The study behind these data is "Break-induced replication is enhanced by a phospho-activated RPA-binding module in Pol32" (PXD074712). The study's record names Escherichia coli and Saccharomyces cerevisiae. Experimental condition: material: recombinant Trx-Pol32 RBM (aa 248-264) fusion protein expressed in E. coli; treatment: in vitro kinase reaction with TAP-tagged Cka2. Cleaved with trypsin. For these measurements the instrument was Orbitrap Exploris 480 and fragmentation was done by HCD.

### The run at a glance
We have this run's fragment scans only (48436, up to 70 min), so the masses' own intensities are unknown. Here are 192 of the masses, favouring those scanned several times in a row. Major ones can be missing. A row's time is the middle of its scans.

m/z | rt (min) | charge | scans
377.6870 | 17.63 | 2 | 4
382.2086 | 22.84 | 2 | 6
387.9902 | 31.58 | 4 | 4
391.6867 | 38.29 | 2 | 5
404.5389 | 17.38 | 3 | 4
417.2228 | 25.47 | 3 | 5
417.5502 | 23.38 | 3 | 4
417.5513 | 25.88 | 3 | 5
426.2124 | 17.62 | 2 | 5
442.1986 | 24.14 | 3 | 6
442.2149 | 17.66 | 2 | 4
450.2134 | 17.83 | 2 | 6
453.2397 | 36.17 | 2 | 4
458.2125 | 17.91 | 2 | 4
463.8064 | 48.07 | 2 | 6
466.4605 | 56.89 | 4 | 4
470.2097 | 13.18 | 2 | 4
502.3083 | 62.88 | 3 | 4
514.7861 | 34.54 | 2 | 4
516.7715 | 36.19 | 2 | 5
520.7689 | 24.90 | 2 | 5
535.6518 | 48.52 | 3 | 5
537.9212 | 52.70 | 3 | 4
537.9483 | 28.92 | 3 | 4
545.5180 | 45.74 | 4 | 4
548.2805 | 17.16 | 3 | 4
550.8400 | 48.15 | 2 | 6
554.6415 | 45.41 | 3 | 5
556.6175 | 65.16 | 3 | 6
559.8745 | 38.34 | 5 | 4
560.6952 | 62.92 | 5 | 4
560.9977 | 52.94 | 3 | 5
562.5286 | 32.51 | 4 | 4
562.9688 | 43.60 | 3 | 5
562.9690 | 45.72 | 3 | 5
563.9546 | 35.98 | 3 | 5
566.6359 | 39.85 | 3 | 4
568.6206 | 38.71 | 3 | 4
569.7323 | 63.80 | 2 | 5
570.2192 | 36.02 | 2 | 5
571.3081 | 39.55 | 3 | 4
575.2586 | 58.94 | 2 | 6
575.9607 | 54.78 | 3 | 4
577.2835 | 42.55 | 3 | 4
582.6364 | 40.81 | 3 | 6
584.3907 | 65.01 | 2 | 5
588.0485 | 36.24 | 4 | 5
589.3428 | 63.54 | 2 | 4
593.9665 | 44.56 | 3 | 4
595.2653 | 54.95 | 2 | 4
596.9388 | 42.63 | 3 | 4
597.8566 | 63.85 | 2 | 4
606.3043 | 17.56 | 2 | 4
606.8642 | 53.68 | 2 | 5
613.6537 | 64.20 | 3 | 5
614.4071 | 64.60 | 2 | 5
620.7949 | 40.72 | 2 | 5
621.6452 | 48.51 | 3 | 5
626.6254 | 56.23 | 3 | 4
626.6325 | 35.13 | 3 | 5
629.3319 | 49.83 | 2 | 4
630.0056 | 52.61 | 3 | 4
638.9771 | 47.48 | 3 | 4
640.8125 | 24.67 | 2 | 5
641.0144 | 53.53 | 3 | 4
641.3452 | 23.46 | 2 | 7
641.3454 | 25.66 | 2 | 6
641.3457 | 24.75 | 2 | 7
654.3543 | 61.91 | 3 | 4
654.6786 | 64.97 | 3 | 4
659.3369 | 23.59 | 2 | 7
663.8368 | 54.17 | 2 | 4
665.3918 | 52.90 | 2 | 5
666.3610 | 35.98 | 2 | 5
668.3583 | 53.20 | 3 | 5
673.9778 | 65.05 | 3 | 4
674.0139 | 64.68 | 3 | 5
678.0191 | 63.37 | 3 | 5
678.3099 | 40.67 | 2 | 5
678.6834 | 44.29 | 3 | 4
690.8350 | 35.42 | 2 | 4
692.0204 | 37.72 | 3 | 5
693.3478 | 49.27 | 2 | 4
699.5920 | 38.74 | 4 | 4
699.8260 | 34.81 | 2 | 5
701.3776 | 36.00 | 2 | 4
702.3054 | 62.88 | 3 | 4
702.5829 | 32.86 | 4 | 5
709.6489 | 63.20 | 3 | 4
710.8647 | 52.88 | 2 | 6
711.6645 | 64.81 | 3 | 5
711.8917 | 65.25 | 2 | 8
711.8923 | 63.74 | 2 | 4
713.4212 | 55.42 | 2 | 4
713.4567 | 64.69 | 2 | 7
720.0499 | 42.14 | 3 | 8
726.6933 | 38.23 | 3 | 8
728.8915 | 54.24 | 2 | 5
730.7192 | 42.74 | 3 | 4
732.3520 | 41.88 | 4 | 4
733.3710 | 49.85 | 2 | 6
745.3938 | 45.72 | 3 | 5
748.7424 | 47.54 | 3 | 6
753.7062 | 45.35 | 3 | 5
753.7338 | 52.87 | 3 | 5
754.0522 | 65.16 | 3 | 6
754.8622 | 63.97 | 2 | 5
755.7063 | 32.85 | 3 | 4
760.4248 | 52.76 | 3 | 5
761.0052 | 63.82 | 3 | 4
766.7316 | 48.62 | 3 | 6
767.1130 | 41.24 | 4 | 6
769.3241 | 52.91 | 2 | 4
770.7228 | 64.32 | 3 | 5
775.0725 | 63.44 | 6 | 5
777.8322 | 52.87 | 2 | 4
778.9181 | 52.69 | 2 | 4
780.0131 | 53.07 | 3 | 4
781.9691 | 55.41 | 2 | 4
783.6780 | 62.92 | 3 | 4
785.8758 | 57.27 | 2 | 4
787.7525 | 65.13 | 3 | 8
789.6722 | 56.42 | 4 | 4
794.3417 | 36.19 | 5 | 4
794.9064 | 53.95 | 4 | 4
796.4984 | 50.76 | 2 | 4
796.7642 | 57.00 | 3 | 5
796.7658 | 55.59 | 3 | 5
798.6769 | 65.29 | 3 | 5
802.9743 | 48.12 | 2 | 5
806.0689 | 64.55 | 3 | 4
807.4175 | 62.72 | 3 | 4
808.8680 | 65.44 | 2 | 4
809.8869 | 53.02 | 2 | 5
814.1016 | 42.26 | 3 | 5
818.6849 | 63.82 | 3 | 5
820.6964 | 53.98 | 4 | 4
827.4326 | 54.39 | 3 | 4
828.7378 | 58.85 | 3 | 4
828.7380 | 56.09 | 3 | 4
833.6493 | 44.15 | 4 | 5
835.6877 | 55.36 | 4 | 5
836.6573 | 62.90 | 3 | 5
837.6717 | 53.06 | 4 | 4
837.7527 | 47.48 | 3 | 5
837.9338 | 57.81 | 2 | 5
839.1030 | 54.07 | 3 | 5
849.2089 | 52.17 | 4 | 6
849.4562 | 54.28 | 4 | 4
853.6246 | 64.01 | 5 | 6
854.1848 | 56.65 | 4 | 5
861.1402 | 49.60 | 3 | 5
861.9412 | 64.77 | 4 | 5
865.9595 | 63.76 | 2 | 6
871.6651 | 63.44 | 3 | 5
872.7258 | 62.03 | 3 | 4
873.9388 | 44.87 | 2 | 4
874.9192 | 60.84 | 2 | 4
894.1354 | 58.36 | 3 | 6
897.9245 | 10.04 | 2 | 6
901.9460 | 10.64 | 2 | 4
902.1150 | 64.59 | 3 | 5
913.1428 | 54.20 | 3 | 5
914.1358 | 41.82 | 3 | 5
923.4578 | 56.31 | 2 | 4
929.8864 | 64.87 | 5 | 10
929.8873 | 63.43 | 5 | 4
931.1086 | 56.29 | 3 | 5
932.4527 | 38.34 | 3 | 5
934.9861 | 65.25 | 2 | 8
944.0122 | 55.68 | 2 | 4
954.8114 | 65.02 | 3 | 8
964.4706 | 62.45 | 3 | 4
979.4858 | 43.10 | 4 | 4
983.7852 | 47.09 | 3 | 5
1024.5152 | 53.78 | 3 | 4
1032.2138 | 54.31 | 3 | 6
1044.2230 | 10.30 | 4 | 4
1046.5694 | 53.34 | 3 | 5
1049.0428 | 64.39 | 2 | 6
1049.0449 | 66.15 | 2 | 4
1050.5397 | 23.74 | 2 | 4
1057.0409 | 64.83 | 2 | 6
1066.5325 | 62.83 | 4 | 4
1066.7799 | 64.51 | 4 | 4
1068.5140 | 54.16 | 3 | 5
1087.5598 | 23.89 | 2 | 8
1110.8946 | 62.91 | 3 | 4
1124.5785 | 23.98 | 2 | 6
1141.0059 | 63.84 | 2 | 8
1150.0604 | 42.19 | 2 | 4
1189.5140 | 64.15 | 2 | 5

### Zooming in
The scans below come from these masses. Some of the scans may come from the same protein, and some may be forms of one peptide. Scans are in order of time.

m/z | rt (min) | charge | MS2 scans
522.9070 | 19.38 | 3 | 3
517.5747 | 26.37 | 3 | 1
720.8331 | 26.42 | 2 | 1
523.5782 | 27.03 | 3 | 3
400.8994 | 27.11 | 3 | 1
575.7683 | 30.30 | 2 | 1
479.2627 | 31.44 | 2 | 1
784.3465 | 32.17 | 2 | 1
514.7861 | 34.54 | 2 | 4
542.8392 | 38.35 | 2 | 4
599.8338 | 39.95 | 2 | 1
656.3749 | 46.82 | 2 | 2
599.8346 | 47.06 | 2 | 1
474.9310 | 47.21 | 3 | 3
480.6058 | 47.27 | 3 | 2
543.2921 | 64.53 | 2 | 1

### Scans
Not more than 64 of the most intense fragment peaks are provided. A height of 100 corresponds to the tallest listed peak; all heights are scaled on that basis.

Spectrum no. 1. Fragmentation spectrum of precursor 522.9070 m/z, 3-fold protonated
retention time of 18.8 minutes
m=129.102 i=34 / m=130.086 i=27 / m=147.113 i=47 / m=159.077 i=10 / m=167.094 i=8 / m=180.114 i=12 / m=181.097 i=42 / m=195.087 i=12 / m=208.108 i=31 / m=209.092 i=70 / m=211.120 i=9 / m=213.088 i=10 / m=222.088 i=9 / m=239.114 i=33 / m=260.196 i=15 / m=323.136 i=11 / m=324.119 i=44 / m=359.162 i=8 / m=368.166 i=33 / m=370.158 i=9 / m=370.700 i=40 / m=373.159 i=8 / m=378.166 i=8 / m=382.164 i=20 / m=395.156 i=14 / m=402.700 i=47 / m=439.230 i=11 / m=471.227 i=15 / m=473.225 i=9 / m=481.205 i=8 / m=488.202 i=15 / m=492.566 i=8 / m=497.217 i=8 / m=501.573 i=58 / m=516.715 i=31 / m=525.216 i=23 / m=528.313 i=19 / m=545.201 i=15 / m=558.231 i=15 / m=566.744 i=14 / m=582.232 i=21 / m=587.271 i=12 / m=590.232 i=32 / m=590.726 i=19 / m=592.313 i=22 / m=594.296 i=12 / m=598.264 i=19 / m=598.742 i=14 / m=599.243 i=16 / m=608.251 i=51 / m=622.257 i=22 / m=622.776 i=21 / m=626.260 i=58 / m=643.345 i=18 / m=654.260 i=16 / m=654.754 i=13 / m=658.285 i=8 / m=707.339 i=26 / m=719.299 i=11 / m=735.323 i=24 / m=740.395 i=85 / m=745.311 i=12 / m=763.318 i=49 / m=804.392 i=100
Assignment: QPDAMT[-18.0106]HPDGM[+15.9949]QIK
Match confidence: 80%
Alternatives: QPD[-18.0106]AMTHPDGM[+15.9949]QIK 5%
Localization is not certain.
Peak identities for the leading candidate:
804.392	y7
740.395	y7-64
209.092	b2-17
501.573	precursor-64(3+)
626.260	b6
608.251	b6-18
763.318	b7
147.113	y1
402.700	y7(2+)
324.119	b3-17
370.700	y7-64(2+)
129.102	y1-18
590.232	b11(2+)
208.108	b2-18
516.715	b10(2+)
130.086	y1-17
707.339	y6
735.323	a7
525.216	b5-18
592.313	y5
382.164	b7(2+)
528.313	y5-64
598.264	a6
643.345	y6-64
654.260	b12(2+)
471.227	y8(2+)
545.201	int(PDGM[+15.9949]Q)
488.202	b9(2+)
260.196	y2
395.156	b4-17
745.311	b7-18
439.230	y8-64(2+)
323.136	b3-18
213.088	int(PD)
658.285	int(PDGM[+15.9949]QI)
373.159	b7-18(2+)

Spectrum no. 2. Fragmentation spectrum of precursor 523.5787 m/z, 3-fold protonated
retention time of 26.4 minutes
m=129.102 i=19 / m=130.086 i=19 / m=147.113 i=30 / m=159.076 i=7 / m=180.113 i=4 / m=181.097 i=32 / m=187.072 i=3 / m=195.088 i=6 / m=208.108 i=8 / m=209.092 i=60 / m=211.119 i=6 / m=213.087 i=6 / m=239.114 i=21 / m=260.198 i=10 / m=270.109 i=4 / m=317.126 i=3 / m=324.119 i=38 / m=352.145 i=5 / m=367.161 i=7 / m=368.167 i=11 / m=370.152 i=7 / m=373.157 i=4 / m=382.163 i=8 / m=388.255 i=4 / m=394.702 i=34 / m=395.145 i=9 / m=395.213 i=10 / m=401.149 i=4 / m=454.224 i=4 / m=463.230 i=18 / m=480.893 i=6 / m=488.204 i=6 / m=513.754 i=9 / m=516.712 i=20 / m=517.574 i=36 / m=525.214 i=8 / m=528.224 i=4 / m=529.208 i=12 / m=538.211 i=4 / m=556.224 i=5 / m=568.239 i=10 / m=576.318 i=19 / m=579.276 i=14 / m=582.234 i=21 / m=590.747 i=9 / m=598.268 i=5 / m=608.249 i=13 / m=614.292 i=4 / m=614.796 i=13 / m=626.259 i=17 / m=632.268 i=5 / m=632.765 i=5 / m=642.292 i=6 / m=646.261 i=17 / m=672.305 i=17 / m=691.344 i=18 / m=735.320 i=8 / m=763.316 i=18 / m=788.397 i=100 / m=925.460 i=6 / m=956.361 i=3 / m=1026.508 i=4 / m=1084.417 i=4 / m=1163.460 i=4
Assignment: QPDAMTHPDGMQIK
Match confidence: 99%
Peak identities:
788.397	y7
209.092	b2-17
324.119	b3-17
517.574	precursor-18(3+)
394.702	y7(2+)
147.113	y1
582.234	b11-18(2+)
239.114	int(TH)
516.712	b10-18(2+)
129.102	y1-18
576.318	y5
130.086	y1-17
463.230	y8(2+)
691.344	y6
763.316	b7-18
626.259	b6-18
672.305	y12(2+)
646.261	b12-18(2+)
579.276	y10(2+)
614.796	y11(2+)
529.208	int(PDGMQ)
260.198	y2
513.754	y9(2+)
208.108	b2-18
525.214	b5-18
382.163	b7-18(2+)
159.076	int(DA-28)
370.152	int(MTH)
488.204	b9-18(2+)
213.087	int(PD)
211.119	int(TH-28)
480.893	y13(3+)
925.460	y8
642.292	int(PDGMQI)
352.145	int(MTH-18)
270.109	int(PDG)
401.149	int(PDGM)
388.255	y3
1026.508	y9
454.224	y8-18(2+)
1163.460	b11-18
317.126	int(GMQ)
187.072	int(DA)

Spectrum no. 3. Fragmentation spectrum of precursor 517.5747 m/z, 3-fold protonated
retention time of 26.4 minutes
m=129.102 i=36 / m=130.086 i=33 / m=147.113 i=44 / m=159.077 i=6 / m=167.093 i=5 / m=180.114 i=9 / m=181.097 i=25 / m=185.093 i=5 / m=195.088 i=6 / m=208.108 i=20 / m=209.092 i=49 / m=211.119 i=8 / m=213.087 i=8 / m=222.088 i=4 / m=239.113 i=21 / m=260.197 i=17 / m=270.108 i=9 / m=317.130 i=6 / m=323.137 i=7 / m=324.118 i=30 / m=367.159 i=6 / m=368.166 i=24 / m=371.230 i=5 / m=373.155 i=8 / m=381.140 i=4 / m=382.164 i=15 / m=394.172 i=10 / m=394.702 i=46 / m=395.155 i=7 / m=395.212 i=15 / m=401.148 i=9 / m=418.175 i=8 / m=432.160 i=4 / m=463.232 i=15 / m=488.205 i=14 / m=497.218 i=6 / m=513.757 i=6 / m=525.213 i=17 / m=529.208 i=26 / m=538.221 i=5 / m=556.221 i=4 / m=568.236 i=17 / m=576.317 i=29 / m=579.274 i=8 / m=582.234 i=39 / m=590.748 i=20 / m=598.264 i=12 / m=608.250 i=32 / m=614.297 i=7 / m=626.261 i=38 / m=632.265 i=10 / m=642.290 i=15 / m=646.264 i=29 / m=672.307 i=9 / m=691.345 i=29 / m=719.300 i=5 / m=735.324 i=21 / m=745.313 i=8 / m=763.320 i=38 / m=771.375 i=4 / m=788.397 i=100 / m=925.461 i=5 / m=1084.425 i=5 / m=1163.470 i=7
Relative to scan 2, the neutral mass is about 18.01 Da lighter. Recurring here: scan 2's y1, y2, y5, y6, y7, y7(2+), y8 and y8(2+).
Assignment: QPDAMT[-18.0106]HPDGMQIK
Match confidence: 65%
Alternatives: QPD[-18.0106]AMTHPDGMQIK 15%
Localization is not certain.
Peak identities for the leading candidate:
788.397	y7
209.092	b2-17
394.702	y7(2+)
147.113	y1
582.234	b11(2+)
763.320	b7
626.261	b6
129.102	y1-18
130.086	y1-17
608.250	b6-18
324.118	b3-17
646.264	b12(2+)
691.345	y6
576.317	y5
529.208	int(PDGMQ)
735.324	a7
208.108	b2-18
525.213	b5-18
260.197	y2
463.232	y8(2+)
382.164	b7(2+)
642.290	int(PDGMQI)
488.205	b9(2+)
598.264	a6
394.172	b4-18
270.108	int(PDG)
401.148	int(DAMT[-18.0106])
373.155	b7-18(2+)
745.313	b7-18
213.087	int(PD)
395.155	b4-17
1163.470	b11
323.137	b3-18
317.130	int(GMQ)
925.461	y8
185.093	int(PD-28)
371.230	y3-17
771.375	y7-17

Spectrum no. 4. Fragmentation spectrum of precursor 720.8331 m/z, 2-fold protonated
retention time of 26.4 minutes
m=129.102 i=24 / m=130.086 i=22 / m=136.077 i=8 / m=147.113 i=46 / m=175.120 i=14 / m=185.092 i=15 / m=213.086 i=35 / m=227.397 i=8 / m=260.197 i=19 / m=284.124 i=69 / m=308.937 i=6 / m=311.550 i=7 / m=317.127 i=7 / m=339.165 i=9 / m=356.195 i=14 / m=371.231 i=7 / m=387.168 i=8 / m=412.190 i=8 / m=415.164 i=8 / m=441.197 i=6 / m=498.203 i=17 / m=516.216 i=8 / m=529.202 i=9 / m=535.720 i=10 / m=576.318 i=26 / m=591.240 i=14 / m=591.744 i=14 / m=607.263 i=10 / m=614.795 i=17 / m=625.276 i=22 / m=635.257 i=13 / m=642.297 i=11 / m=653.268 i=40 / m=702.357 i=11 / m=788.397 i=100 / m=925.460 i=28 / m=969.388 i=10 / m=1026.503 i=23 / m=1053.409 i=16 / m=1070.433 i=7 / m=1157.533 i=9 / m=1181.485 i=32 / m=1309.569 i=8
Compared with scan 2, the neutral mass is about 128.06 Da lighter. Shared peaks include scan 2's y1, y2, y5, y7, y8, y9 and y11(2+).
Assignment: PDAMTHPDGMQIK
Match confidence: 99%
Peak identities:
788.397	y7
284.124	b3
147.113	y1
653.268	b6
213.086	b2
925.460	y8
576.318	y5
129.102	y1-18
1026.503	y9
130.086	y1-17
625.276	a6
260.197	y2
498.203	b5-18
614.795	y11(2+)
1053.409	b10
185.092	a2
591.744	b11(2+) 13C
591.240	b11(2+)
635.257	b6-18
1157.533	y10
415.164	b4
516.216	b5
387.168	a4
317.127	int(GMQ)
371.231	y3-17

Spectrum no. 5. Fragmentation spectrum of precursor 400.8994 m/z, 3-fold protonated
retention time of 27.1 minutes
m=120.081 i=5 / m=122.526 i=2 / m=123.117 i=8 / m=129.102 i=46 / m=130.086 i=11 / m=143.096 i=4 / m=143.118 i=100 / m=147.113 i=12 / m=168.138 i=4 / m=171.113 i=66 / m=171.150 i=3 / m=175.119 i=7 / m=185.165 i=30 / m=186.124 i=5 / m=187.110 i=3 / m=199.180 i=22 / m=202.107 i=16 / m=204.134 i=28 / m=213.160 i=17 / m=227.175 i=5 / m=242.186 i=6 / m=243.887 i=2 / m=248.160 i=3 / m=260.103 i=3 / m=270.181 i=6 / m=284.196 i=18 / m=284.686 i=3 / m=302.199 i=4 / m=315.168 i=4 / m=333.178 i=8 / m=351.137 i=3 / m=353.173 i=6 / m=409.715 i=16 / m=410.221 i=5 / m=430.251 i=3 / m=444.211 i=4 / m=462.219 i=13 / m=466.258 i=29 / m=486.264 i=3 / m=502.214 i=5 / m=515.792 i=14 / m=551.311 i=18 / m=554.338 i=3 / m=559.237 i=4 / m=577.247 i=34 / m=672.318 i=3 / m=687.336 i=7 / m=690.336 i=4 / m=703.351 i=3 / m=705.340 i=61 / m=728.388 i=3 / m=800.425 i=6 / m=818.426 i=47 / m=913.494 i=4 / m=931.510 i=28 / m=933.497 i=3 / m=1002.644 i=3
Assignment: VAVLIKDEEGK
Match confidence: 99%
Peak identities:
143.118	a2
171.113	b2
705.340	y6
818.426	y7
129.102	y1-18
577.247	y5
185.165	int(VL-28)
466.258	y8(2+)
204.134	y2
931.510	y8
199.180	int(LI-28)
284.196	int(AVL)
551.311	y10(2+)
213.160	int(VL)
409.715	y7(2+)
515.792	y9(2+)
462.219	y4
147.113	y1
130.086	y1-17
333.178	y3
687.336	y6-18
270.181	b3
353.173	y6(2+)
242.186	a3
186.124	y2-18
227.175	int(LI)
502.214	int(KDEE)
444.211	y4-18
913.494	y8-18
315.168	y3-18
559.237	y5-18
187.110	y2-17

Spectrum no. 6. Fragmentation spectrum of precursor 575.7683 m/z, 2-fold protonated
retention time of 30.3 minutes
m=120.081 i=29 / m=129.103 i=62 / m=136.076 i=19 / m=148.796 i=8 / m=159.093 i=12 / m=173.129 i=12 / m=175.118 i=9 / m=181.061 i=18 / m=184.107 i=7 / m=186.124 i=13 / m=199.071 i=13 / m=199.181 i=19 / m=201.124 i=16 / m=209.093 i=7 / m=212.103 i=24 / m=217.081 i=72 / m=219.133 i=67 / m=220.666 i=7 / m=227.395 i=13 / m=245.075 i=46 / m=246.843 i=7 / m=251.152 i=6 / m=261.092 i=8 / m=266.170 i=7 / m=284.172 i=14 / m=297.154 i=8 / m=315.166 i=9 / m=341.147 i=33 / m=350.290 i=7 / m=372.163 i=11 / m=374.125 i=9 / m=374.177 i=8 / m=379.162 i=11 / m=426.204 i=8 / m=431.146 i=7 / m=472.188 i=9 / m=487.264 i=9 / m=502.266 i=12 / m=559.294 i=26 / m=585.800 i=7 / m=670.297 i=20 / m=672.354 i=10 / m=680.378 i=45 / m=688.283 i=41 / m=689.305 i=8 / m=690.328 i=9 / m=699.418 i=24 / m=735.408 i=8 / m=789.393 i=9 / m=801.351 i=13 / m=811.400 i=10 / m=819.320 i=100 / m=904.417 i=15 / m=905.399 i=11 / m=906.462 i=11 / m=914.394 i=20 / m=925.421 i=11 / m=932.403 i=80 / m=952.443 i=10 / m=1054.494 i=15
Assignment: DEEGKEMILS
Match confidence: 99%
Peak identities:
819.320	b7
932.403	b8
217.081	a2
219.133	y2
245.075	b2
688.283	b6
914.394	b8-18
201.124	y2-18
186.124	int(GK)
502.266	int(KEMI)
906.462	y8
315.166	int(EGK)
374.125	b3
261.092	int(EM)
374.177	int(EMI)
297.154	int(EGK-18)
431.146	b4

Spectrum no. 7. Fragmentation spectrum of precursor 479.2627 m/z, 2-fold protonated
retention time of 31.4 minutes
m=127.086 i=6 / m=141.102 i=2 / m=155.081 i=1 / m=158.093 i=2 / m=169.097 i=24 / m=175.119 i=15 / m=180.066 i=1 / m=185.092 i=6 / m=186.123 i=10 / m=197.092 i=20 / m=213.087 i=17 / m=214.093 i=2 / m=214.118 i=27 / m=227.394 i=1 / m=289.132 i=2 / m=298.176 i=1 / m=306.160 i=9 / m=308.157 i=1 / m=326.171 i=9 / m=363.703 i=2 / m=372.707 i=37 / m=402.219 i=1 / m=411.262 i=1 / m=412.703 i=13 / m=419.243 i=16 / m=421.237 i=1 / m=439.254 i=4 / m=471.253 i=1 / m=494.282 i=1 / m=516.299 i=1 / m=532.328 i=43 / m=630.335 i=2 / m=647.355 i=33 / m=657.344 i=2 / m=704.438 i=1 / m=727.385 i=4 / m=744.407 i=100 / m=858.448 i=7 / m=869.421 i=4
Assignment: VNPDILMR
Match confidence: 99%
Peak identities:
744.407	y6
532.328	y4
372.707	y6(2+)
647.355	y5
214.118	b2
197.092	b2-17
213.087	int(PD)
419.243	y3
175.119	y1
186.123	a2
306.160	y2
326.171	int(PDI)
858.448	y7
185.092	int(PD-28)
727.385	y6-17
439.254	int(PDIL)
289.132	y2-17
158.093	y1-17
363.703	y6-18(2+)
402.219	y3-17

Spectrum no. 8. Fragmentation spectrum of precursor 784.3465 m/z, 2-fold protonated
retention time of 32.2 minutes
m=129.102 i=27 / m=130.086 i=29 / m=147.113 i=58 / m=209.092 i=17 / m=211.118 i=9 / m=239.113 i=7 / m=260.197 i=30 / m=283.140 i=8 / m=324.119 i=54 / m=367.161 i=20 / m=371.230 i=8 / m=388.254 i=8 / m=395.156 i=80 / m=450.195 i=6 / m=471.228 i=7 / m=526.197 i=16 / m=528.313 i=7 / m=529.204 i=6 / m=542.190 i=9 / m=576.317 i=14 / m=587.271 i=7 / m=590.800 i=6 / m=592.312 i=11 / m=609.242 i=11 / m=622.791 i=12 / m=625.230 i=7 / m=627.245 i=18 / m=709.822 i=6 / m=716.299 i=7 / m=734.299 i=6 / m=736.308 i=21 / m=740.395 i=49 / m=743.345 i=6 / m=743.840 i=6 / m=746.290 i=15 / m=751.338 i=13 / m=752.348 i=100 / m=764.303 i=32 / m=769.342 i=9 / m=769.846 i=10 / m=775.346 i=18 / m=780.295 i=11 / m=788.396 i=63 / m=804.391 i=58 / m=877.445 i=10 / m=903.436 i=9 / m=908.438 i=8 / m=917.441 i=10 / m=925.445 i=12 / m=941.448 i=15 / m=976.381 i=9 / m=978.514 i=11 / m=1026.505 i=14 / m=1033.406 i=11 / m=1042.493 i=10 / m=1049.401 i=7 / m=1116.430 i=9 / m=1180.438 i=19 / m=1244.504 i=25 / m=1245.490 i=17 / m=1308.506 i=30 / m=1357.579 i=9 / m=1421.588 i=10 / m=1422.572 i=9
Against scan 2, the neutral mass is about 1.04 Da lighter. Recurring here: scan 2's y1, y2 and y3.
Assignment: [-17.0265]-QPDAMTHPDGM[+15.9949]QIK
Match confidence: 98%
Peak identities:
752.348	precursor-64(2+)
395.156	b4
147.113	y1
804.391	y7
324.119	b3
740.395	y7-64
764.303	b7
260.197	y2
1308.506	b12
130.086	y1-17
129.102	y1-18
1244.504	b12-64
736.308	a7
367.161	a4
1180.438	b11
775.346	precursor-18(2+)
627.245	b6
209.092	b2
526.197	b5
746.290	b7-18
941.448	y8
622.791	y11(2+)
592.312	y5
1033.406	b10
1421.588	b13
1042.493	y9
1357.579	b13-64
976.381	b9
211.118	int(TH-28)
371.230	y3-17
388.254	y3
239.113	int(TH)
528.313	y5-64
471.228	y8(2+)
587.271	y10(2+)

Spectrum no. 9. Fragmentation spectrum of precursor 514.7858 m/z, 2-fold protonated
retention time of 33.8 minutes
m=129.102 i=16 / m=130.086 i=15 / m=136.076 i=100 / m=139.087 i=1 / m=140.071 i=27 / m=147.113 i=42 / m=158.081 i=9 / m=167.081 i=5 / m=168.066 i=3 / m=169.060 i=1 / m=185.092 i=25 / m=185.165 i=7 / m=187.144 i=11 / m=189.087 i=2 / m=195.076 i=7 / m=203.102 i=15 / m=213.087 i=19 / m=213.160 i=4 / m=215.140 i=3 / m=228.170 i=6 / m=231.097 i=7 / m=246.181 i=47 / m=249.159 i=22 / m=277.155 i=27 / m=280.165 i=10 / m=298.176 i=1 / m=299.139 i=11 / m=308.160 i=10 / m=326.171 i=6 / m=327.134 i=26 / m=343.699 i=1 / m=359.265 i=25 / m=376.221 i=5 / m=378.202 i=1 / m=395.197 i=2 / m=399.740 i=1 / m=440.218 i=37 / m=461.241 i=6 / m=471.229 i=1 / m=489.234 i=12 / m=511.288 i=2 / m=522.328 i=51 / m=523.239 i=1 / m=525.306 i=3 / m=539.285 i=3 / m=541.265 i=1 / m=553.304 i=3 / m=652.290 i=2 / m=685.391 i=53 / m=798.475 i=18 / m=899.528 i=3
Assignment: ETLYYIVK
Match confidence: 99%
Peak identities:
136.076	immonium Y
685.391	y5
522.328	y4
246.181	y2
147.113	y1
440.218	int(LYY)
277.155	int(LY)
327.134	int(YY)
359.265	y3
249.159	int(LY-28)
213.087	b2-18
798.475	y6
129.102	y1-18
130.086	y1-17
203.102	a2
489.234	b4-18
299.139	int(YY-28)
187.144	int(TL-28)
231.097	b2
185.165	int(IV-28)
326.171	b3-18
228.170	y2-18
376.221	int(YIV)
213.160	int(IV)
539.285	int(YYIV)
215.140	int(TL)
899.528	y7
553.304	int(LYYI)
378.202	int(TLY)
399.740	y6(2+)
541.265	int(TLYY)

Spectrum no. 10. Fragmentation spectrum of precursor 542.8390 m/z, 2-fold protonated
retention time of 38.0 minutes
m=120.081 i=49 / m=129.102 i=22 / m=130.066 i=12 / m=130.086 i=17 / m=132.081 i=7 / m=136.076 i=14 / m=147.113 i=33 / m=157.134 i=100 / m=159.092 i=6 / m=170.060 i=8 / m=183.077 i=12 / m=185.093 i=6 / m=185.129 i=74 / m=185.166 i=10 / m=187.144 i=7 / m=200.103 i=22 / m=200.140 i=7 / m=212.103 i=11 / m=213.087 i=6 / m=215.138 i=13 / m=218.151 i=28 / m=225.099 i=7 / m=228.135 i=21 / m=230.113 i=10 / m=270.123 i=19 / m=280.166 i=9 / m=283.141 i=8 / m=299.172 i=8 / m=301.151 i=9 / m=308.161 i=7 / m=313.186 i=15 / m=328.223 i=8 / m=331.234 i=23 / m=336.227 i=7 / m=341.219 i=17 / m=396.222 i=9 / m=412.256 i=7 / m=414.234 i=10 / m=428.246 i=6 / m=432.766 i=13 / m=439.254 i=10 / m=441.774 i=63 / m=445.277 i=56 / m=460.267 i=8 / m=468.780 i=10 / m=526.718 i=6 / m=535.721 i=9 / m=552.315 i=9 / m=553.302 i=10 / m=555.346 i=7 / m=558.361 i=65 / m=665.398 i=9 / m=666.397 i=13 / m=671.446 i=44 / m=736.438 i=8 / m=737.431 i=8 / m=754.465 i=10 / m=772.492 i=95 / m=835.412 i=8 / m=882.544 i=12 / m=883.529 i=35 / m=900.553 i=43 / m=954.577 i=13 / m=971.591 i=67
Assignment: IAQTLLNLAK
Match confidence: 99%
Peak identities:
157.134	a2
772.492	y7
185.129	b2
971.591	y9
558.361	y5
441.774	y8-18(2+)
445.277	y4
671.446	y6
900.553	y8
883.529	y8-17
147.113	y1
218.151	y2
331.234	y3
129.102	y1-18
200.103	int(AQ)
228.135	int(LN)
341.219	int(LLN)
130.086	y1-17
313.186	b3
215.138	int(TL)
882.544	y8-18
212.103	int(QT-18)
230.113	int(QT)
414.234	b4
396.222	b4-18
301.151	int(AQT)
299.172	int(NLA)
736.438	b7-18
328.223	int(TLL)
283.141	int(AQT-18)
336.227	y6(2+)
412.256	int(LNLA)
187.144	int(TL-28)
200.140	y2-18
428.246	y4-17

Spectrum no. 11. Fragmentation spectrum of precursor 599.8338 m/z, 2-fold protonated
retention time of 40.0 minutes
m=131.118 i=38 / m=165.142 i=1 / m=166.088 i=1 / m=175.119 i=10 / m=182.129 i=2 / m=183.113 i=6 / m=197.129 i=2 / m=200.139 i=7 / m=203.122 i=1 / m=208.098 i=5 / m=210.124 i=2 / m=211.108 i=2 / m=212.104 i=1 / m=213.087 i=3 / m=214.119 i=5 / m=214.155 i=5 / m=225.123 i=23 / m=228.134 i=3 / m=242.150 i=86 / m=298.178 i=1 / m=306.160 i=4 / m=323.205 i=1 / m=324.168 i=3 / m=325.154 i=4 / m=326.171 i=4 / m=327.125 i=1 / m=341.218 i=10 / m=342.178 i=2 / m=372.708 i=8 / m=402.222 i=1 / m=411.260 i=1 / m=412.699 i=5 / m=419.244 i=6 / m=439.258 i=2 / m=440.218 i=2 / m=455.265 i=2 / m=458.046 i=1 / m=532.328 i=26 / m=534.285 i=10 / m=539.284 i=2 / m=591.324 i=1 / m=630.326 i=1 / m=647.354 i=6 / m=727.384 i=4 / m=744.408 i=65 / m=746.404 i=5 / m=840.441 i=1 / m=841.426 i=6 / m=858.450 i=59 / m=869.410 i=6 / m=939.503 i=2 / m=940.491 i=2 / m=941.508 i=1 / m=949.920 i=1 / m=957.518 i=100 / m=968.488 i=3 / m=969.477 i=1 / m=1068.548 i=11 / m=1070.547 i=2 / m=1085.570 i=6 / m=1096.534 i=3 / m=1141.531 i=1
Relative to scan 7, the neutral mass is about 241.14 Da heavier. Shared peaks include that scan's y1, y2, y3, y4, y5, y6, y6(2+) and y7. Moved by the same mass: that scan's b2 to 455.265 (b4 here).
Assignment: IQVNPDILMR
Match confidence: 99%
Peak identities:
957.518	y8
242.150	b2
744.408	y6
858.450	y7
532.328	y4
225.123	b2-17
1068.548	y9-17
175.119	y1
534.285	y9-18(2+)
341.218	b3
372.708	y6(2+)
200.139	int(QV-28)
647.354	y5
419.244	y3
841.426	y7-17
1085.570	y9
214.119	int(VN)
214.155	a2
727.384	y6-17
326.171	int(PDI)
306.160	y2
228.134	int(QV)
213.087	int(PD)
439.258	int(PDIL)
940.491	y8-17
342.178	int(QVN)
455.265	b4
939.503	y8-18
630.326	y5-17
591.324	precursor-17(2+)
212.104	int(NP)
323.205	b3-18
840.441	y7-18

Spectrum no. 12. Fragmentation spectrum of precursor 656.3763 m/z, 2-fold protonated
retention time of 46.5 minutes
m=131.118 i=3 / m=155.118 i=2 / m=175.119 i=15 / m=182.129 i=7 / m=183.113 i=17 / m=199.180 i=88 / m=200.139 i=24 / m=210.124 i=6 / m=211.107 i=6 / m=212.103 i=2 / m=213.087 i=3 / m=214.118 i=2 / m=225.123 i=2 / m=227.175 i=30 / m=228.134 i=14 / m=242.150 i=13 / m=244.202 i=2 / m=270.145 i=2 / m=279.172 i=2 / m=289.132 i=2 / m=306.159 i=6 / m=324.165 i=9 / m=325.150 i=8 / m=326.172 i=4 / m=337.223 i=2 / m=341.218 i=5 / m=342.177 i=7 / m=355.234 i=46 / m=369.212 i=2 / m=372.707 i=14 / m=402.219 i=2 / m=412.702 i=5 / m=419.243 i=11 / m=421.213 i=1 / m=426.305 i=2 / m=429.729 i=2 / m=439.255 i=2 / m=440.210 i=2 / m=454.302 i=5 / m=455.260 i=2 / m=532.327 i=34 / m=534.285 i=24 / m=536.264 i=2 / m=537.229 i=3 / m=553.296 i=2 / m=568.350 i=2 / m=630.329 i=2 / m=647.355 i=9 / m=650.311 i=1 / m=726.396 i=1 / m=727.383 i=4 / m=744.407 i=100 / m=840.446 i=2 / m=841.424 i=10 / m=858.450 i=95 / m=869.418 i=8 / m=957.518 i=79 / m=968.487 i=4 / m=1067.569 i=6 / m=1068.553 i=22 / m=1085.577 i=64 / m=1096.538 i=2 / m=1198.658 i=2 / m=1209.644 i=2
Against scan 11, the neutral mass is about 113.09 Da heavier. The peaks in common include that scan's y3, y4, y5, y6, y6(2+), y7, y8 and y9. Shifted by that mass: that scan's b2 to 355.234 (b3 here), b3 to 454.302 (b4 here), b4 to 568.350 (b5 here).
Assignment: LIQVNPDILMR
Match confidence: 99%
Peak identities:
744.407	y6
858.450	y7
199.180	a2
957.518	y8
1085.577	y9
355.234	b3
532.327	y4
227.175	b2
534.285	y9-18(2+)
200.139	int(QV-28)
1068.553	y9-17
175.119	y1
372.707	y6(2+)
228.134	int(QV)
242.150	int(IQ)
419.243	y3
841.424	y7-17
647.355	y5
342.177	int(QVN)
306.159	y2
1067.569	y9-18
454.302	b4
341.218	int(IQV)
326.172	int(PDI)
727.383	y6-17
213.087	int(PD)
1198.658	y10
439.255	int(PDIL)
630.329	y5-17
289.132	y2-17
214.118	int(VN)
426.305	a4
337.223	b3-18
212.103	int(NP)
429.729	y7(2+)
840.446	y7-18
568.350	b5
402.219	y3-17
455.260	int(IQVN)
421.213	y7-17(2+)
726.396	y6-18

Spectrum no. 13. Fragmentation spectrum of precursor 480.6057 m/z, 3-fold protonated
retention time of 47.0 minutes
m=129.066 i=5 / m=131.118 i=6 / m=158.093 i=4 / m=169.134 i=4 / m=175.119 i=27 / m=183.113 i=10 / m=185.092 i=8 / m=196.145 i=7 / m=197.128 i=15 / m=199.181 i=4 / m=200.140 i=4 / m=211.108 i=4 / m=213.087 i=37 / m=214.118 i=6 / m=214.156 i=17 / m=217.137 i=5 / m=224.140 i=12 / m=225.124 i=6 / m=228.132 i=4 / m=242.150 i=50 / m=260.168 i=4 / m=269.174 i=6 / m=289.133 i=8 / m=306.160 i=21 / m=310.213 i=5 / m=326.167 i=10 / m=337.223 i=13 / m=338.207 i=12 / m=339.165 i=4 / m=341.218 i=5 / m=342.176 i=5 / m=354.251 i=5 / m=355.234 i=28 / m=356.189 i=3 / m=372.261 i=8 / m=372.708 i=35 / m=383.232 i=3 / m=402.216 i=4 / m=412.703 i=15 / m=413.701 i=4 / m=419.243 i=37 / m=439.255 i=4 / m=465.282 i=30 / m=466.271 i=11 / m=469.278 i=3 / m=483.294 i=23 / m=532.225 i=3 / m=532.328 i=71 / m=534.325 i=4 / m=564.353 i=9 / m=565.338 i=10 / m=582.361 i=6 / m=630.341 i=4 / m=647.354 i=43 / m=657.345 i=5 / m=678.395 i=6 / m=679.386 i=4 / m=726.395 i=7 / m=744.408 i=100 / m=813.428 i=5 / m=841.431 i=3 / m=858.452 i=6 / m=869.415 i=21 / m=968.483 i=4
Relative to scan 12, the neutral mass is about 128.06 Da heavier. Recurring here: scan 12's y1, y2, y3, y4, y5, y6, y6(2+) and y7. Moved by the same mass: scan 12's b2 to 355.234 (b3 here), b3 to 483.294 (b4 here), b4 to 582.361 (b5 here).
Assignment: QLIQVNPDILMR
Match confidence: 99%
Peak identities:
744.408	y6
532.328	y4
242.150	b2
647.354	y5
419.243	y3
213.087	int(PD)
372.708	y6(2+)
465.282	b4-18
355.234	b3
175.119	y1
483.294	b4
306.160	y2
214.156	a2
337.223	b3-18
338.207	b3-17
224.140	b2-18
466.271	b4-17
565.338	b5-17
564.353	b5-18
289.133	y2-17
185.092	int(PD-28)
726.395	y6-18
582.361	b5
214.118	int(VN)
225.124	b2-17
678.395	b6-18
858.452	y7
342.176	int(QVN)
341.218	int(IQV)
158.093	y1-17
200.140	int(QV-28)
402.216	y3-17
439.255	int(PDIL)
228.132	int(QV)
841.431	y7-17

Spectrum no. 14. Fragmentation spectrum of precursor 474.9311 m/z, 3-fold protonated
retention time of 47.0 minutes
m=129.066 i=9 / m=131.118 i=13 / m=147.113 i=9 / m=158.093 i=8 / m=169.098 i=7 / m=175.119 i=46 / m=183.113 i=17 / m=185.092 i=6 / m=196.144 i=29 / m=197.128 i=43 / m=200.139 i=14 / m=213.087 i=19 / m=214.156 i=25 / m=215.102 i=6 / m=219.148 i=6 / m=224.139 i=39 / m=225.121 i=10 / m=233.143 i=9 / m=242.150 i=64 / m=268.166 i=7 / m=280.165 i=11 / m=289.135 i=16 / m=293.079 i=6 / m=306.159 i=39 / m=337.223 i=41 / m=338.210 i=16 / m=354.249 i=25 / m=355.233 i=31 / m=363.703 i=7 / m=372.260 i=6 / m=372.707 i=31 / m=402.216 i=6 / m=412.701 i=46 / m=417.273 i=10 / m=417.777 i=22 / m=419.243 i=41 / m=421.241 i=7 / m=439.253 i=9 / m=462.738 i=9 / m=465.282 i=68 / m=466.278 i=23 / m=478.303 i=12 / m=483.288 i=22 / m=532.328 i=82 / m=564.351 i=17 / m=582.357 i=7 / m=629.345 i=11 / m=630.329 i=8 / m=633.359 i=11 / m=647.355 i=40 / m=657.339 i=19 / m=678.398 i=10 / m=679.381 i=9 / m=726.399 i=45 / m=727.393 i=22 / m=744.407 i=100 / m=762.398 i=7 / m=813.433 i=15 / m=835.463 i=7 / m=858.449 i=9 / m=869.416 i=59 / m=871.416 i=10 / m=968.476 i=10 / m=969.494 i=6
Against scan 13, the neutral mass is about 17.02 Da lighter. Recurring here: scan 13's y1, y2, y3, y4, y5, y6, y6(2+) and y7. Shifted by that mass: that scan's b2 to 225.121, b3 to 338.210.
Assignment: [-17.0265]-QLIQVNPDILMR
Match confidence: 99%
Peak identities:
744.407	y6
532.328	y4
242.150	int(IQ)
175.119	y1
726.399	y6-18
197.128	a2
419.243	y3
647.355	y5
306.159	y2
372.707	y6(2+)
355.233	int(LIQ)
214.156	int(IQ-28)
213.087	int(PD)
289.135	y2-17
338.210	b3
629.345	y5-18
225.121	b2
858.449	y7
439.253	int(PDIL)
679.381	b6
630.329	y5-17
158.093	y1-17
363.703	y6-18(2+)
402.216	y3-17
185.092	int(PD-28)

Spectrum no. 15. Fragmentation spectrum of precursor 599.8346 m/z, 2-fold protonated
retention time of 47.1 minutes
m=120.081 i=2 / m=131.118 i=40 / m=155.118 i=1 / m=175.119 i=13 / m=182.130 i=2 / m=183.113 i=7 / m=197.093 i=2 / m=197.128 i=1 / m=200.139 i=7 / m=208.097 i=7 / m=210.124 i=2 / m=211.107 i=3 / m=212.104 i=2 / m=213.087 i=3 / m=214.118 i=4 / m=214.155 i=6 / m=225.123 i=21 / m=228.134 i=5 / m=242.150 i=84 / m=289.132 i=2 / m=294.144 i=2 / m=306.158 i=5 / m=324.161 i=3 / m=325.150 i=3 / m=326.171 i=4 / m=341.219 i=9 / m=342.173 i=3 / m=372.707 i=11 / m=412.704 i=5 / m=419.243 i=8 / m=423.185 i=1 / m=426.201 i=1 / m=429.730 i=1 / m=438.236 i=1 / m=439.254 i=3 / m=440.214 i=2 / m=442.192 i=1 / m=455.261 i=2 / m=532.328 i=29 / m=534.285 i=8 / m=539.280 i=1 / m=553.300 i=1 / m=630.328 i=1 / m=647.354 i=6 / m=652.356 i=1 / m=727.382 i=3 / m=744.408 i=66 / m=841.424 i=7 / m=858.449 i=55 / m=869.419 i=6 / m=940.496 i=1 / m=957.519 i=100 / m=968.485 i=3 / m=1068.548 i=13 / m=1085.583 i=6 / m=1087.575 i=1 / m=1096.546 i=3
The same precursor as scan 11, but 7 min later. Recurring here: that scan's y3, y4, y5, y6, y6(2+), y7, y8 and y9.
Assignment: IQVNPDILMR
Match confidence: 99%
Peak identities:
957.519	y8
242.150	b2
744.408	y6
858.449	y7
532.328	y4
225.123	b2-17
175.119	y1
1068.548	y9-17
372.707	y6(2+)
341.219	b3
534.285	y9-18(2+)
419.243	y3
200.139	int(QV-28)
841.424	y7-17
647.354	y5
214.155	a2
1085.583	y9
228.134	int(QV)
306.158	y2
214.118	int(VN)
326.171	int(PDI)
727.382	y6-17
439.254	int(PDIL)
213.087	int(PD)
440.214	int(NPDI)
455.261	b4
289.132	y2-17
212.104	int(NP)
630.328	y5-17
940.496	y8-17
429.730	y7(2+)
438.236	b4-17
426.201	int(VNPD)

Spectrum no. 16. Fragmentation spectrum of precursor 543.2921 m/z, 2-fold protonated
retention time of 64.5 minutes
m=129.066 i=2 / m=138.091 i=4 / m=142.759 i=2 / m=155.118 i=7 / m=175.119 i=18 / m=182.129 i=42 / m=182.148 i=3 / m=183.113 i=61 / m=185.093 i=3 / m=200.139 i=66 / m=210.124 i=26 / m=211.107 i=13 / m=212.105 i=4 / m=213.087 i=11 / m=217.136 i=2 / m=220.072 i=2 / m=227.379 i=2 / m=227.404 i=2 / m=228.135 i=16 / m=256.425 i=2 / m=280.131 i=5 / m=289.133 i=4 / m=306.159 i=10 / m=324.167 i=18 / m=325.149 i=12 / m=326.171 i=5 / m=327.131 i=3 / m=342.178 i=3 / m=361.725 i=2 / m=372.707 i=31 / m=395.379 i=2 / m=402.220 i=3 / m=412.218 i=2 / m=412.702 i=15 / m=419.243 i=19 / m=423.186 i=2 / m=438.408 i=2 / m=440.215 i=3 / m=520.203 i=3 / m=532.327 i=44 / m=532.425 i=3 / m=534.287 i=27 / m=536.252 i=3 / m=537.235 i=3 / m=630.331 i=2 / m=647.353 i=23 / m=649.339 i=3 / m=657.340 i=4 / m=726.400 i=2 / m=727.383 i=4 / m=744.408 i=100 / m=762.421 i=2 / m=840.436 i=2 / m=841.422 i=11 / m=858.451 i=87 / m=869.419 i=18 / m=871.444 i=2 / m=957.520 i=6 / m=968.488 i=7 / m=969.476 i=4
Against scan 11, the neutral mass is about 113.08 Da lighter. Recurring here: that scan's y2, y3, y4, y5, y6, y6(2+), y7 and y8. Shifted by that mass: scan 11's b3 to 228.135 (b2 here), b4 to 342.178 (b3 here).
Assignment: QVNPDILMR
Match confidence: 99%
Peak identities:
744.408	y6
858.451	y7
200.139	a2
532.327	y4
372.707	y6(2+)
534.287	precursor-18(2+)
210.124	b2-18
647.353	y5
419.243	y3
175.119	y1
324.167	b3-18
228.135	b2
211.107	b2-17
325.149	b3-17
841.422	y7-17
213.087	int(PD)
306.159	y2
957.520	y8
326.171	int(PDI)
727.383	y6-17
212.105	int(NP)
289.133	y2-17
537.235	b5-17
185.093	int(PD-28)
342.178	b3
402.220	y3-17
327.131	int(NPD)
440.215	int(NPDI)
536.252	b5-18
726.400	y6-18
840.436	y7-18
762.421	b7-18
630.331	y5-17

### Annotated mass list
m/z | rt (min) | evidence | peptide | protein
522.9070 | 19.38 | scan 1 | QPDAMT[-18.0106]HPDGM[+15.9949]QIK (site uncertain) | crp
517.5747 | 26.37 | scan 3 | QPDAMT[-18.0106]HPDGMQIK (uncertain) | crp, if the peptide is right
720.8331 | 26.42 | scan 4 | PDAMTHPDGMQIK | crp
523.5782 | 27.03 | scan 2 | QPDAMTHPDGMQIK | crp
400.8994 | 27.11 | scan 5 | VAVLIKDEEGK | crp
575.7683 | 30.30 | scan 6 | DEEGKEMILS | crp
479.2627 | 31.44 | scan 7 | VNPDILMR | crp
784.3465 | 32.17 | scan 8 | [-17.0265]-QPDAMTHPDGM[+15.9949]QIK | crp
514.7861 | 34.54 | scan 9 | ETLYYIVK | crp
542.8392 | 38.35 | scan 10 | IAQTLLNLAK | crp
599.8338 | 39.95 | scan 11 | IQVNPDILMR | crp
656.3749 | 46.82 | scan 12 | LIQVNPDILMR | crp
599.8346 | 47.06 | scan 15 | IQVNPDILMR | crp
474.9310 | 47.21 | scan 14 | [-17.0265]-QLIQVNPDILMR | crp
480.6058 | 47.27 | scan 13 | QLIQVNPDILMR | crp
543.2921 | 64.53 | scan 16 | QVNPDILMR | crp

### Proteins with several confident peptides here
- Scans 1, 2, 4, 5, 6, 7, 8, 9, 10, 11, 12, 13, 14, 15 and 16: 11 peptides of cAMP-activated global transcriptional regulator CRP (crp, P0ACK0). These scans cover residues 38-45, 48-63, 105-116 and 144-167 of its 210 residues. Scan 3 may belong here too.